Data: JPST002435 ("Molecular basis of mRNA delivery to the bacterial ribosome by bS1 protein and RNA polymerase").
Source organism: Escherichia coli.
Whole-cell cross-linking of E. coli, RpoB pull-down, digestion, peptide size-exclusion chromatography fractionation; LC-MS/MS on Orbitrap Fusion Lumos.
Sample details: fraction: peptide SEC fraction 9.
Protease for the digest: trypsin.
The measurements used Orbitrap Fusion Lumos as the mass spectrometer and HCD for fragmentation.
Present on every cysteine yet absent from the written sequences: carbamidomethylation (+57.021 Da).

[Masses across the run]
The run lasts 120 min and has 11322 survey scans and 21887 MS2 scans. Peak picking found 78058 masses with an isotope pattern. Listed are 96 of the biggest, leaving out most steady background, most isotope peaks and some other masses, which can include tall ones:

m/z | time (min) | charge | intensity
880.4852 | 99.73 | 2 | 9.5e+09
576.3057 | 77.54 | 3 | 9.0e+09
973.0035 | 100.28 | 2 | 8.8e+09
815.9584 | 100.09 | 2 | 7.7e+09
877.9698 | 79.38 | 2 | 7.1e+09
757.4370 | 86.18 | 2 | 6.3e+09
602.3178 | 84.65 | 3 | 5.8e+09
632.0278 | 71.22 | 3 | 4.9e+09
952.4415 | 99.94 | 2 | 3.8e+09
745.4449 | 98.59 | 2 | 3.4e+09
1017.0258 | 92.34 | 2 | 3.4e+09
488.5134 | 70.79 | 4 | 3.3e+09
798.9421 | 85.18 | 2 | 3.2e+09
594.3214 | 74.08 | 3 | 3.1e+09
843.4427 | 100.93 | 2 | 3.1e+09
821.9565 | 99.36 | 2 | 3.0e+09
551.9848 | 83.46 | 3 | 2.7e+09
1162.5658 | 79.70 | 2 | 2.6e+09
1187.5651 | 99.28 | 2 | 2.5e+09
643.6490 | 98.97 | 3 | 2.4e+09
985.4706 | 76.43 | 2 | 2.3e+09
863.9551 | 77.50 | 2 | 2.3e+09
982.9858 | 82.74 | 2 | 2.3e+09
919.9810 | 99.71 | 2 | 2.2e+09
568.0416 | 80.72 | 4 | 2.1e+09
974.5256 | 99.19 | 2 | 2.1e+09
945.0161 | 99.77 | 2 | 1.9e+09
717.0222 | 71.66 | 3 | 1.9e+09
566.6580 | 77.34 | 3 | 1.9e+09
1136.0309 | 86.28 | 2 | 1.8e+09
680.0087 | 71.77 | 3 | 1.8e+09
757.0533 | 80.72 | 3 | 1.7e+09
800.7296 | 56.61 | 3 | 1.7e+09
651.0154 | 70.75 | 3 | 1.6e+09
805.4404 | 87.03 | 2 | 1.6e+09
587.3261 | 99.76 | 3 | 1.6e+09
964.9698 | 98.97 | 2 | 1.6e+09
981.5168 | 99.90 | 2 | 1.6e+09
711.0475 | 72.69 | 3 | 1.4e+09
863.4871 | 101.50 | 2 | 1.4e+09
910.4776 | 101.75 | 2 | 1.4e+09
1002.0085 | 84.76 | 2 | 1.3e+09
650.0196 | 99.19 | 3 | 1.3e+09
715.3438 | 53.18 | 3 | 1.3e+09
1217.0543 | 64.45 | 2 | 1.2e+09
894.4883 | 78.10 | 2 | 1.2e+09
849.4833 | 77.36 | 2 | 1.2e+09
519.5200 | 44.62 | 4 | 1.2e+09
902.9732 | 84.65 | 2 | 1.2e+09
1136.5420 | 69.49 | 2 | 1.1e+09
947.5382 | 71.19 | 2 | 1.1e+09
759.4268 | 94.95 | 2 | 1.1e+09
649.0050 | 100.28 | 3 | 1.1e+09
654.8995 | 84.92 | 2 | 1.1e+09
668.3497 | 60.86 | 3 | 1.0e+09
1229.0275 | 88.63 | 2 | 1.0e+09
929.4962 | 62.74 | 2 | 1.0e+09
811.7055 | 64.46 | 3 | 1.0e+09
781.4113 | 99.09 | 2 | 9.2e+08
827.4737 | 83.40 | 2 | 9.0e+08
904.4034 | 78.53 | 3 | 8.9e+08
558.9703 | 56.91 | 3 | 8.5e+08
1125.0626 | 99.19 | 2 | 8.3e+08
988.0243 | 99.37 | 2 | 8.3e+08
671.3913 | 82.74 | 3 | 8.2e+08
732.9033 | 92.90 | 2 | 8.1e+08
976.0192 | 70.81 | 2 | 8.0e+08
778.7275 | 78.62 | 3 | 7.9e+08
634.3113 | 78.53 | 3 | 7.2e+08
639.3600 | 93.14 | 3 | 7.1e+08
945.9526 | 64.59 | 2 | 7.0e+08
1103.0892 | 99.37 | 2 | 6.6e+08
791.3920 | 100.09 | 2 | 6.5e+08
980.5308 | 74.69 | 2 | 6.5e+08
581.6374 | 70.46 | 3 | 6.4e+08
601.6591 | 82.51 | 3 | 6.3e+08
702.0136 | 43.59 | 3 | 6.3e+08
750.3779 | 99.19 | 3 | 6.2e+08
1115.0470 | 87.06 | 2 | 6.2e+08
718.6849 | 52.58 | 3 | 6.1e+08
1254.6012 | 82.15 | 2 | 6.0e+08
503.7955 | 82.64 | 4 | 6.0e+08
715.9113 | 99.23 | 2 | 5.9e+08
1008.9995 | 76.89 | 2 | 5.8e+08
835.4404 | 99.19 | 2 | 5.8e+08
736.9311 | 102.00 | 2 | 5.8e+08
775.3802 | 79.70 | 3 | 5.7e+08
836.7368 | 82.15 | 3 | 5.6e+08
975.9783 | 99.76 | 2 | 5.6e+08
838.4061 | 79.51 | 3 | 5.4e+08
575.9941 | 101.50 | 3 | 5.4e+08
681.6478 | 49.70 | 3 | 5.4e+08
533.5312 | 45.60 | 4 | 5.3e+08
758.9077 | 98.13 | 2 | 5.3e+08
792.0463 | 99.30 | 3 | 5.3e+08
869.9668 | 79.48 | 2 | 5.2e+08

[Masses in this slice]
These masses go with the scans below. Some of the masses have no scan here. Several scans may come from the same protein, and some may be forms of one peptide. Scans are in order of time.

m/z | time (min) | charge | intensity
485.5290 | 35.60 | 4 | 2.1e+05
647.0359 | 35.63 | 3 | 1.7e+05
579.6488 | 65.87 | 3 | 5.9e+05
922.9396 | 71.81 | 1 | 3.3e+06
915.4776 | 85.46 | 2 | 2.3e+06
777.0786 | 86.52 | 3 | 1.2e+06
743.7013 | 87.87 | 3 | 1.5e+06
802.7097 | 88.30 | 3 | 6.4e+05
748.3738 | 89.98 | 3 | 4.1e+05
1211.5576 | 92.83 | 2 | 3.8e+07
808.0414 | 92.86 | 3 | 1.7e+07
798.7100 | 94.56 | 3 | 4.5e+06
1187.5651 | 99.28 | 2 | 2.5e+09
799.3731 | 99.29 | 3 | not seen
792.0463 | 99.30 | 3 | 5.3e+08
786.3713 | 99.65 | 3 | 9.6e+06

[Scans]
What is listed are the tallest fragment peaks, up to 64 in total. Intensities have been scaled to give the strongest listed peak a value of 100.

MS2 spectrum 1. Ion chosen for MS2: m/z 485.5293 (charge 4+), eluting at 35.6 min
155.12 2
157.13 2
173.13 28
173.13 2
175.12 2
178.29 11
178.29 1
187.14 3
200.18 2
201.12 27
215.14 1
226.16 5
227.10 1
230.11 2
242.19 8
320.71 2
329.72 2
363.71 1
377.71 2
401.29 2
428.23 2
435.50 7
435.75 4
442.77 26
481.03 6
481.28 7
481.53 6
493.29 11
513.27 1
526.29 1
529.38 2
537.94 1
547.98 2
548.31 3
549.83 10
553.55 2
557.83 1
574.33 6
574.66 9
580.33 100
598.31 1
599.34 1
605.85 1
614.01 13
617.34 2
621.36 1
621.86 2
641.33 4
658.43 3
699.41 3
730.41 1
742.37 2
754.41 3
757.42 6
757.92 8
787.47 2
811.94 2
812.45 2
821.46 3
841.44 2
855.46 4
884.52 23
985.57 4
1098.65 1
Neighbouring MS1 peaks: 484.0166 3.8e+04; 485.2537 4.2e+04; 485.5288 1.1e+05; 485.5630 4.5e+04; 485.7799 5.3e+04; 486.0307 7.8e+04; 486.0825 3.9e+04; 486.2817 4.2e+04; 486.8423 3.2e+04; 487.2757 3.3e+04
Shortlist:
1) VTPKGETQLTPEEKLLR (prob. 0.99)
Matched peaks: y1 (175.12) | y3 (401.29) | y4 (529.38) | y5 (658.43) | y5^2+ (329.72) | y6 (787.47) | y7 (884.52) | y7^2+ (442.77) | y8 (985.57) | y8^2+ (493.29) | y9 (1098.65) | y9^2+ (549.83) | y13^2+ (757.42) | y14^2+ (821.46) | y14^3+ (547.98) | y15^3+ (580.33) | y15^4+ (435.50) | y16^3+ (614.01) | b2 (201.12) | b8 (841.44) | y5-H2O^2+ (320.71) | a2 (173.13) | parent-H2O^4+ (481.03) | parent-NH3^4+ (481.28) | internal LT-CO (187.14) | internal LT (215.14) | internal PK (226.16) | internal PE (227.10) | internal TQ (230.11) | internal KL (242.19) | internal PKGET (513.27) | internal PKGETQ (641.33) | y15^4+ isotope (435.75) | parent-NH3^4+ isotope (481.53) | y14^3+ isotope (548.31) | y13^2+ isotope (757.92)

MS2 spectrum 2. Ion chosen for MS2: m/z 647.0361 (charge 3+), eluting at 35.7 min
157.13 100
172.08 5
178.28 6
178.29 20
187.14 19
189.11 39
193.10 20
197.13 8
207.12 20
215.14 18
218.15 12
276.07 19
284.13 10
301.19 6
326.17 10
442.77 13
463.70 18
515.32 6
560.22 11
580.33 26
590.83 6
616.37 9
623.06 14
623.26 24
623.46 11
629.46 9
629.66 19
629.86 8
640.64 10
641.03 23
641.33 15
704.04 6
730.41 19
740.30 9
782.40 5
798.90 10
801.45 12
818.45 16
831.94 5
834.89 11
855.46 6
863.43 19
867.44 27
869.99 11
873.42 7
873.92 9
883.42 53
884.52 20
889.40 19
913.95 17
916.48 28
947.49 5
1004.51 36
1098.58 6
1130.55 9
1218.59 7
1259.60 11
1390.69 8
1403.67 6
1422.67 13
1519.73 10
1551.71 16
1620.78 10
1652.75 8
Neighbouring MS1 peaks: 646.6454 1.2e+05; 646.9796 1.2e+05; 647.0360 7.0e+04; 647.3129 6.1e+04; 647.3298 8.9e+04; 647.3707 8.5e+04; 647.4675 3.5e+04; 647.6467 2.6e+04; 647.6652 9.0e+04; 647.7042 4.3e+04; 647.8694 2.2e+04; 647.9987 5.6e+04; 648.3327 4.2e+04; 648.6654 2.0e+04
Same neutral mass as scan 1, at another charge and at about the same time. Shared peaks include that scan's y7, y7^2+ and y15^3+.
Shortlist:
1) VTPKGETQLTPEEKLLR (prob. 0.60)
Matched peaks: y7 (884.52) | y7^2+ (442.77) | y15^2+ (869.99) | y15^3+ (580.33) | b12^2+ (641.33) | parent-H2O^3+ (641.03)

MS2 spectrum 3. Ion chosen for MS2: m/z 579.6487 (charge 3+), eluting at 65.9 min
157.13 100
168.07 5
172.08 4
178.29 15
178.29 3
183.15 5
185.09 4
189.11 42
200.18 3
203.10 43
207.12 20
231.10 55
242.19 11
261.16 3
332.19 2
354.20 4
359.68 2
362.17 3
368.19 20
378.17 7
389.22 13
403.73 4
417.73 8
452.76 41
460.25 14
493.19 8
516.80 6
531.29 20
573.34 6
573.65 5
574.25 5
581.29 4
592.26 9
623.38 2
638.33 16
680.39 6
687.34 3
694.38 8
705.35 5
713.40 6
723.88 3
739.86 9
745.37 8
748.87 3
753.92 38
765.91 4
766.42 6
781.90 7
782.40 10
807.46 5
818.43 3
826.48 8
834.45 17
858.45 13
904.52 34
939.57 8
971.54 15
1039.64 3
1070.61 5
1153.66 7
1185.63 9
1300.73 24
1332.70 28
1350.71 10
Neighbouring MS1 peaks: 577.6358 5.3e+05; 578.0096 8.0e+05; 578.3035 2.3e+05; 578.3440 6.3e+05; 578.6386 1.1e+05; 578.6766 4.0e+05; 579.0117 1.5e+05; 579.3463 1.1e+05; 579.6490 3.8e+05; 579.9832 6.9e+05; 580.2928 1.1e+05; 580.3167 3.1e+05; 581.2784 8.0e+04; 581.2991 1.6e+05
Shortlist: unidentified

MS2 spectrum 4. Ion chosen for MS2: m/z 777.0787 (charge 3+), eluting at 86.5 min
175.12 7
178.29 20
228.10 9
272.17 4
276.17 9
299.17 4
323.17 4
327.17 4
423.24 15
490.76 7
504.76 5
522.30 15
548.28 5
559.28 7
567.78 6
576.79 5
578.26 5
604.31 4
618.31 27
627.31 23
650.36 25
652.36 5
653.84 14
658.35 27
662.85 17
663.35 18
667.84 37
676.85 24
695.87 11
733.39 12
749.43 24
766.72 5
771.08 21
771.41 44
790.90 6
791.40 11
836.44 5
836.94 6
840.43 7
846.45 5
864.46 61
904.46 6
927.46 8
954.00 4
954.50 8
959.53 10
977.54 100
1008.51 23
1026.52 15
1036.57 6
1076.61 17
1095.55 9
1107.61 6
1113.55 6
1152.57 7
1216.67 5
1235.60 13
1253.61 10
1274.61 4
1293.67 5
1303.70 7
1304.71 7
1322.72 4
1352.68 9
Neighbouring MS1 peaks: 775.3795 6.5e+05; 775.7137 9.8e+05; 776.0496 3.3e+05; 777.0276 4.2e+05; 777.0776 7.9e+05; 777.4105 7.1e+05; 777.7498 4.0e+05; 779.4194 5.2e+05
Shortlist:
1) DSSLRVPN(-17.03)GVSGTVIDVQVFTR (prob. 0.70)
Matched peaks: y1 (175.12) | y2 (276.17) | y3 (423.24) | y4 (522.30) | y5 (650.36) | y6 (749.43) | y7 (864.46) | y8 (977.54) | y9 (1076.61) | y16^2+ (836.44) | y21^2+ (1107.61) | b5 (559.28) | b6 (658.35) | b10 (1008.51) | b10^2+ (504.76) | b11 (1095.55) | b11^2+ (548.28) | b12 (1152.57) | b12^2+ (576.79) | b13 (1253.61) | b13^2+ (627.31) | b14 (1352.68) | b14^2+ (676.85) | b15^2+ (733.39) | b16^2+ (790.90) | b17^2+ (840.43) | b18^2+ (904.46) | b19^2+ (954.00) | y7-H2O (846.45) | y8-H2O (959.53) | y11-H2O (1216.67) | y12-H2O (1303.70) | y12-H2O^2+ (652.36) | b12-H2O^2+ (567.78) | b13-H2O (1235.60) | b13-H2O^2+ (618.31) | b14-H2O^2+ (667.84) | parent-H2O^3+ (771.08) | parent-NH3^3+ (771.41) | b16^2+ isotope (791.40) | y16^2+ isotope (836.94) | b19^2+ isotope (954.50) | y12-H2O isotope (1304.71)

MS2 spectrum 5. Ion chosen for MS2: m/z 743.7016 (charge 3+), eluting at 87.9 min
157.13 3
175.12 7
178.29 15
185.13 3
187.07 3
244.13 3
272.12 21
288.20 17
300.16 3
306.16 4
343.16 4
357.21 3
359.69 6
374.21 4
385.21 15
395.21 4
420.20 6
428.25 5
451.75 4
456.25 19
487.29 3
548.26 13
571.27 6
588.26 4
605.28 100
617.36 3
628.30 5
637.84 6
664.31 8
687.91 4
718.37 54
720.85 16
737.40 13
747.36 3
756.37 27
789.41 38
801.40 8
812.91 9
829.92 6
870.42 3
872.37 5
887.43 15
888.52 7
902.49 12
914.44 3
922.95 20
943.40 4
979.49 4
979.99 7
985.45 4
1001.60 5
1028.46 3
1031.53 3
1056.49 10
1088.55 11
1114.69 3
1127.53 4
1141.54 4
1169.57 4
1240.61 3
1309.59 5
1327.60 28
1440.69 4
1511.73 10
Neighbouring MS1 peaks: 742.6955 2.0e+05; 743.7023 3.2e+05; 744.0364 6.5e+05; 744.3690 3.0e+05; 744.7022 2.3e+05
Shortlist:
1) GDVLADGPSTDLGELALGQNMR (prob. 0.99)
Matched peaks: y1 (175.12) | y2 (306.16) | y3 (420.20) | y4 (548.26) | y5 (605.28) | y6 (718.37) | y6^2+ (359.69) | y7 (789.41) | y7^2+ (395.21) | y8 (902.49) | y8^2+ (451.75) | y9 (1031.53) | y10 (1088.55) | y15^2+ (801.40) | y16^2+ (829.92) | y17^2+ (887.43) | y18^2+ (922.95) | y19^2+ (979.49) | b3 (272.12) | b4 (385.21) | b5 (456.25) | b6 (571.27) | b7 (628.30) | b11 (1028.46) | b12 (1141.54) | b14 (1327.60) | b15 (1440.69) | b16 (1511.73) | y5-NH3 (588.26) | y18-NH3^2+ (914.44) | b14-H2O (1309.59) | a3 (244.13) | a4 (357.21) | a5 (428.25) | internal LA-CO (157.13) | internal LA (185.13) | internal AD (187.07) | internal LAD (300.16) | internal GPST (343.16) | y19^2+ isotope (979.99)

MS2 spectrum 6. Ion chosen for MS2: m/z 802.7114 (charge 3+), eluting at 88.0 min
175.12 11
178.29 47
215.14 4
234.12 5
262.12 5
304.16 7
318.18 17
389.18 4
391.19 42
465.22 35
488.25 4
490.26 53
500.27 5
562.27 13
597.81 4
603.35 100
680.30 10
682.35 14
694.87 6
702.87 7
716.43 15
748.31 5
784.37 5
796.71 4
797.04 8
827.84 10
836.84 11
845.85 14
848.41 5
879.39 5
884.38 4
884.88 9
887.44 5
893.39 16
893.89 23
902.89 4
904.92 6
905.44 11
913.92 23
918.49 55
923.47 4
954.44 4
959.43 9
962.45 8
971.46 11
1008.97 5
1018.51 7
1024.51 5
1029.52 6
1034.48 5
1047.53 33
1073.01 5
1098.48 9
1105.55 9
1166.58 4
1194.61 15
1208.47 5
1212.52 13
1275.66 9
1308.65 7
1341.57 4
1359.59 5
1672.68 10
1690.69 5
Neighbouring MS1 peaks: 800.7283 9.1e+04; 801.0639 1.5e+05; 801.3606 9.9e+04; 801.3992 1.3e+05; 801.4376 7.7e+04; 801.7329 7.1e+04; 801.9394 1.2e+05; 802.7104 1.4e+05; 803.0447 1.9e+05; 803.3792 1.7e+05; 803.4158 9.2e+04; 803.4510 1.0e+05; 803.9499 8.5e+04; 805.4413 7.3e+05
Shortlist:
1) VAFM(+15.99)PW(+15.99)NGYNFEDSILVSER (prob. 0.65)
Matched peaks: y1 (175.12) | y2 (304.16) | y3 (391.19) | y4 (490.26) | y5 (603.35) | y6 (716.43) | y8 (918.49) | y9 (1047.53) | y10 (1194.61) | y10^2+ (597.81) | y11 (1308.65) | y16^2+ (971.46) | b3 (318.18) | b4 (465.22) | b5 (562.27) | b9 (1098.48) | b10 (1212.52) | b11 (1359.59) | b14 (1690.69) | y9-H2O (1029.52) | y15-H2O^2+ (913.92) | y16-H2O^2+ (962.45) | b9-CH4SO (1034.48) | b11-H2O (1341.57) | b14-H2O (1672.68) | parent-H2O^3+ (796.71) | parent-NH3^3+ (797.04) | internal NF-CO (234.12) | internal NF (262.12) | internal PW(+15.99)NGYN (748.31)

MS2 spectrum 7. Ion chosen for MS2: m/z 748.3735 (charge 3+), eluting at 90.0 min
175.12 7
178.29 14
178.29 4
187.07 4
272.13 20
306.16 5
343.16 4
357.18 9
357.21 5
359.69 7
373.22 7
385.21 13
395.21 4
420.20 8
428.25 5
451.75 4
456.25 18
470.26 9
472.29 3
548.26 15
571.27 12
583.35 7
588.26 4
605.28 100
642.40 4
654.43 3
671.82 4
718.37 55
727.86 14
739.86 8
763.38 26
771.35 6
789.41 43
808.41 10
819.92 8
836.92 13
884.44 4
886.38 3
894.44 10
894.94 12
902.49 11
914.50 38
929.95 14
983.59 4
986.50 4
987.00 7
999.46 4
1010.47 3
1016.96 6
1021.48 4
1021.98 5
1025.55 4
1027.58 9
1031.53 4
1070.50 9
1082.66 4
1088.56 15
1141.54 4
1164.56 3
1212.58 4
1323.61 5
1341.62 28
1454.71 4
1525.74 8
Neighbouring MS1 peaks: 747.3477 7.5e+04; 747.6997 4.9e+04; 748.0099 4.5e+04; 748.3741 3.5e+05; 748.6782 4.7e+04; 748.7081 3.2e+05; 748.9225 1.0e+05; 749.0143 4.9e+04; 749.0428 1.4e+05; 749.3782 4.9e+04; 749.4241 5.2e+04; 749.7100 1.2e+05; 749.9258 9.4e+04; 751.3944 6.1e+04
Shortlist: no peptide assigned

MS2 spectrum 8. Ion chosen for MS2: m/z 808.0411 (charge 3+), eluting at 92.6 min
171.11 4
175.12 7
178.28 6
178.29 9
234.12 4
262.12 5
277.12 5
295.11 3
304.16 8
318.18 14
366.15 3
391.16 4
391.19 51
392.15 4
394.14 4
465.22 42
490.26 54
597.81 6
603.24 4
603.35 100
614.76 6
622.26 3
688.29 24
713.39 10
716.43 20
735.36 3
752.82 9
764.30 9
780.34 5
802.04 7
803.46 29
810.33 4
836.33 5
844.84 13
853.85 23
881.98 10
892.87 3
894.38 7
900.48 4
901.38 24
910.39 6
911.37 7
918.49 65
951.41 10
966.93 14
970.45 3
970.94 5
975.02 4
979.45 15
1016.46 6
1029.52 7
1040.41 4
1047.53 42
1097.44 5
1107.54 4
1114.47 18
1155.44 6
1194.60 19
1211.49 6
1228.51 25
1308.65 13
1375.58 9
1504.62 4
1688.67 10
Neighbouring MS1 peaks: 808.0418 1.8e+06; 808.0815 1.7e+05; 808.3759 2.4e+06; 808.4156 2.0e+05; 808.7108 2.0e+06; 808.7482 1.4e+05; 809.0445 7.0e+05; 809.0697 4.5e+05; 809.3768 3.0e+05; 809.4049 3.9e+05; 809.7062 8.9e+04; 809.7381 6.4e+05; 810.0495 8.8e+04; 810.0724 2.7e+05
Shortlist:
1) VAFM(+15.99)PW(+31.99)NGYNFEDSILVSER (prob. 0.85)
Matched peaks: y1 (175.12) | y2 (304.16) | y3 (391.19) | y4 (490.26) | y5 (603.35) | y6 (716.43) | y7 (803.46) | y8 (918.49) | y9 (1047.53) | y10 (1194.60) | y10^2+ (597.81) | y11 (1308.65) | y16^2+ (979.45) | b2 (171.11) | b3 (318.18) | b4 (465.22) | b6 (780.34) | b7 (894.38) | b8 (951.41) | b9 (1114.47) | b10 (1228.51) | b11 (1375.58) | b12 (1504.62) | y8-H2O (900.48) | y9-H2O (1029.52) | y16-H2O^2+ (970.45) | y16-NH3^2+ (970.94) | b9-NH3 (1097.44) | b10-NH3 (1211.49) | b14-H2O (1688.67) | parent-H2O^3+ (802.04) | internal NF-CO (234.12) | internal NF (262.12) | internal FE (277.12) | internal FM(+15.99) (295.11) | internal AFM(+15.99) (366.15) | internal NFE (391.16) | internal FED (392.15) | internal PW(+31.99)NGYN (764.30)

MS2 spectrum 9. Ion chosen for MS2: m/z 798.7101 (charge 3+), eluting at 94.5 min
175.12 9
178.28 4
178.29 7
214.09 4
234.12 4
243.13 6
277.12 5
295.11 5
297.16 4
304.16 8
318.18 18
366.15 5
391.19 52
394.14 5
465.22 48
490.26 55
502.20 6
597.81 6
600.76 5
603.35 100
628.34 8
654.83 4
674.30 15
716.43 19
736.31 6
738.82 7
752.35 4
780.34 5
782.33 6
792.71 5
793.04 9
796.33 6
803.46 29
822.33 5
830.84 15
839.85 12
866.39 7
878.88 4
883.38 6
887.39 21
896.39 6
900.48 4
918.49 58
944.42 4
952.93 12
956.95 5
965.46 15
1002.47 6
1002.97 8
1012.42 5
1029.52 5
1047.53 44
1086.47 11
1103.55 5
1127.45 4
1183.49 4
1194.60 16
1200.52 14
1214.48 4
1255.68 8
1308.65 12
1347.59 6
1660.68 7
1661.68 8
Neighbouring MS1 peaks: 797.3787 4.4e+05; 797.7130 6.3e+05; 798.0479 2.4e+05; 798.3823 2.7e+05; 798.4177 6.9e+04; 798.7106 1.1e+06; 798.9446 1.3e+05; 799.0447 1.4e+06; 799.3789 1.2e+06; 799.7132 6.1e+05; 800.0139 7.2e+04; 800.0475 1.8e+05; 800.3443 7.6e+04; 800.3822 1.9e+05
Against scan 8, the neutral mass is about 27.99 Da lighter. Recurring here: scan 8's y5, y6, y7, y8, y9, y10, y10^2+ and y11. Moved by the same mass: scan 8's b6 to 752.35, b7 to 866.39, b9 to 1086.47, b10 to 1200.52, b11 to 1347.59.
Shortlist:
1) VAFM(+15.99)PW(+3.99)NGYNFEDSILVSER (prob. 0.85)
Matched peaks: y1 (175.12) | y2 (304.16) | y3 (391.19) | y4 (490.26) | y5 (603.35) | y6 (716.43) | y7 (803.46) | y8 (918.49) | y9 (1047.53) | y10 (1194.60) | y10^2+ (597.81) | y11 (1308.65) | y11^2+ (654.83) | y16^2+ (965.46) | b3 (318.18) | b4 (465.22) | b6 (752.35) | b7 (866.39) | b9 (1086.47) | b10 (1200.52) | b11 (1347.59) | y8-H2O (900.48) | y9-H2O (1029.52) | y16-NH3^2+ (956.95) | b10-NH3 (1183.49) | b14-H2O (1660.68) | parent-H2O^3+ (792.71) | parent-NH3^3+ (793.04) | internal FE (277.12) | internal FM(+15.99) (295.11) | internal AFM(+15.99) (366.15) | internal PW(+3.99)NGYN (736.31) | b14-H2O isotope (1661.68)

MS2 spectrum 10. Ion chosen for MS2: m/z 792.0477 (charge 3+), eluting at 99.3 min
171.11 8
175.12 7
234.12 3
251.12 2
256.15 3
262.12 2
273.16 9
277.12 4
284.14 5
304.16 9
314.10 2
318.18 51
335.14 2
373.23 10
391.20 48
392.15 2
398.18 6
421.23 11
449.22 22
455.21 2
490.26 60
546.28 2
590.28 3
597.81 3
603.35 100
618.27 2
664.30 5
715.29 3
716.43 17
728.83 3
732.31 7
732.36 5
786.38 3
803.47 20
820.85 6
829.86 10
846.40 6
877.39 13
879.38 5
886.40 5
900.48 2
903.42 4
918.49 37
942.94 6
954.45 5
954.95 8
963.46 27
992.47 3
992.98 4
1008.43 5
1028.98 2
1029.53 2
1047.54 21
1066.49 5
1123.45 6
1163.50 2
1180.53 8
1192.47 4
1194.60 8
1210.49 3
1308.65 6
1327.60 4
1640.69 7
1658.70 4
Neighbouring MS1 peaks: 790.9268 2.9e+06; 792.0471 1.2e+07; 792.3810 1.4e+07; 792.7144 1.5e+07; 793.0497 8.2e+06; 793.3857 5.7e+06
Against scan 9, the neutral mass is about 19.99 Da lighter. Shared peaks include that scan's y5, y6, y7, y8, y9, y10, y10^2+ and y11. Moved by the same mass: scan 9's b6 to 732.36, b7 to 846.40, b9 to 1066.49, b10 to 1180.53, b11 to 1327.60.
Shortlist:
1) VAFMPWNGYNFEDSILVSER (prob. 0.99)
Matched peaks: y1 (175.12) | y2 (304.16) | y3 (391.20) | y4 (490.26) | y5 (603.35) | y6 (716.43) | y7 (803.47) | y8 (918.49) | y9 (1047.54) | y10 (1194.60) | y10^2+ (597.81) | y11 (1308.65) | y16^2+ (963.46) | y17^2+ (1028.98) | b2 (171.11) | b3 (318.18) | b4 (449.22) | b5 (546.28) | b6 (732.36) | b7 (846.40) | b8 (903.42) | b9 (1066.49) | b10 (1180.53) | b11 (1327.60) | b14 (1658.70) | y8-H2O (900.48) | y9-H2O (1029.53) | y16-H2O^2+ (954.45) | y16-NH3^2+ (954.95) | b8-NH3 (886.40) | b10-NH3 (1163.50) | b14-H2O (1640.69) | a4 (421.23) | parent-NH3^3+ (786.38) | internal NF-CO (234.12) | internal PW-CO (256.15) | internal NF (262.12) | internal FE (277.12) | internal PW (284.14) | internal NGY (335.14) | internal FED (392.15) | internal PWN (398.18) | internal PWNG (455.21) | internal PWNGY (618.27) | internal PWNGYN (732.31)

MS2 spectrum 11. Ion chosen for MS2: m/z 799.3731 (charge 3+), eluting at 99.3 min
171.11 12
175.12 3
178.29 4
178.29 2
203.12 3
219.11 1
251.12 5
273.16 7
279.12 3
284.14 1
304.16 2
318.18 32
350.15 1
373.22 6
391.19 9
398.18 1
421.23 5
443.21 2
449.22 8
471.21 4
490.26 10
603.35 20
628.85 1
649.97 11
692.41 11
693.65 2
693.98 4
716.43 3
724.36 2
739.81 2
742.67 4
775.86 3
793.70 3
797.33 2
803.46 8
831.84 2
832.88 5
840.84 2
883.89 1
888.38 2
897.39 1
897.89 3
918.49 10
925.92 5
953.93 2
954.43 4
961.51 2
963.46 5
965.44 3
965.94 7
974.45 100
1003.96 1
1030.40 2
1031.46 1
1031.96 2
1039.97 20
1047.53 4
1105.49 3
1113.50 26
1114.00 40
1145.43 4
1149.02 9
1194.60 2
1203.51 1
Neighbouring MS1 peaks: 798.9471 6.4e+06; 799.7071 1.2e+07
Shortlist: no confident match

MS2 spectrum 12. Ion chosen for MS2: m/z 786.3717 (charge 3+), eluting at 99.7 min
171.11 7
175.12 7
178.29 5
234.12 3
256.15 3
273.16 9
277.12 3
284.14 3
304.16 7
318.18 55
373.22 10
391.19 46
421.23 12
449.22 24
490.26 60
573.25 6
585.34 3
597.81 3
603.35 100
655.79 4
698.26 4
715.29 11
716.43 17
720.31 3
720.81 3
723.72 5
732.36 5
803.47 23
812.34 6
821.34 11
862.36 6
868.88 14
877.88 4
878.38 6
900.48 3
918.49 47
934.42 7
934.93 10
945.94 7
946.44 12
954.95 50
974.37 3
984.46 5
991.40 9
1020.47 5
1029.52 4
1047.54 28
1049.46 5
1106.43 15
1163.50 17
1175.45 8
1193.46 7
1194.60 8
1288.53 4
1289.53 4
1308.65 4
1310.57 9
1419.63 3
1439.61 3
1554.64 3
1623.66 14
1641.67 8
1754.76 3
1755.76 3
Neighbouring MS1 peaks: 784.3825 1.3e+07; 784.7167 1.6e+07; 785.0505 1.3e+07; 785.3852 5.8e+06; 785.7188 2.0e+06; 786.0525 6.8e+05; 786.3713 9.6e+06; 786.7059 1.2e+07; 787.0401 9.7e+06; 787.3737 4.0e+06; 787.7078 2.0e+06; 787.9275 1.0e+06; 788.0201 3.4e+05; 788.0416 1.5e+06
Against scan 10, the neutral mass is about 17.03 Da lighter. Shared peaks include scan 10's y5, y6, y7, y8, y9, y10, y10^2+ and y11. Shifted by that mass, divided by the ion's charge: that scan's b9 to 1049.46, b10 to 1163.50, b11 to 1310.57, b14 to 1641.67, y16^2+ to 954.95.
Shortlist:
1) VAFMPWN(-17.03)GYNFEDSILVSER (prob. 0.70)
Matched peaks: y1 (175.12) | y2 (304.16) | y3 (391.19) | y4 (490.26) | y5 (603.35) | y6 (716.43) | y7 (803.47) | y8 (918.49) | y9 (1047.54) | y10 (1194.60) | y10^2+ (597.81) | y11 (1308.65) | y16^2+ (954.95) | y17^2+ (1020.47) | b2 (171.11) | b3 (318.18) | b4 (449.22) | b6 (732.36) | b9 (1049.46) | b10 (1163.50) | b11 (1310.57) | b12 (1439.61) | b13 (1554.64) | b14 (1641.67) | b15 (1754.76) | y5-H2O (585.34) | y8-H2O (900.48) | y9-H2O (1029.52) | y16-H2O^2+ (945.94) | y16-NH3^2+ (946.44) | b14-H2O (1623.66) | a4 (421.23) | internal PW-CO (256.15) | internal FE (277.12) | internal PW (284.14) | internal PWN(-17.03)GYN (715.29) | b15 isotope (1755.76)

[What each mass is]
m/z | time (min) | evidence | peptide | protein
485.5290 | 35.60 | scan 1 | VTPKGETQLTPEEKLLR | rpoB
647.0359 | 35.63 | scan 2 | VTPKGETQLTPEEKLLR (uncertain) | rpoB, if the peptide is right
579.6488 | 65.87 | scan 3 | unknown | -
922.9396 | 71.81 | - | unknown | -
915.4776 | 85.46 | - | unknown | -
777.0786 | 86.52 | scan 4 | DSSLRVPN(-17.03)GVSGTVIDVQVFTR (uncertain) | rpoB, if the peptide is right
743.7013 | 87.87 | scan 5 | GDVLADGPSTDLGELALGQNMR | rpoB
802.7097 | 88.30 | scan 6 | VAFM(+15.99)PW(+15.99)NGYNFEDSILVSER (uncertain) | rpoB, if the peptide is right
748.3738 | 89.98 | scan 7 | unknown | -
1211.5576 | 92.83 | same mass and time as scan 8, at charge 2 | VAFM(+15.99)PW(+31.99)NGYNFEDSILVSER | rpoB
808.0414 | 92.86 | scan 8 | VAFM(+15.99)PW(+31.99)NGYNFEDSILVSER | rpoB
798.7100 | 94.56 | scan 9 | VAFM(+15.99)PW(+3.99)NGYNFEDSILVSER | rpoB
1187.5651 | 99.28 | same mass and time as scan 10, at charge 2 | VAFMPWNGYNFEDSILVSER | rpoB
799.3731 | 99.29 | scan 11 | unknown | -
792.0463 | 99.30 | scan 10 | VAFMPWNGYNFEDSILVSER | rpoB
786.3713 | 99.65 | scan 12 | VAFMPWN(-17.03)GYNFEDSILVSER (uncertain) | rpoB, if the peptide is right

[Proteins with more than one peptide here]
- Scans 1, 5, 8, 9 and 10: 3 peptides of DNA-directed RNA polymerase subunit beta (rpoB, P0A8V4). These scans cover residues 780-821 and 887-903 of its 1342 residues. Scans 2, 4, 6 and 12 may belong here too.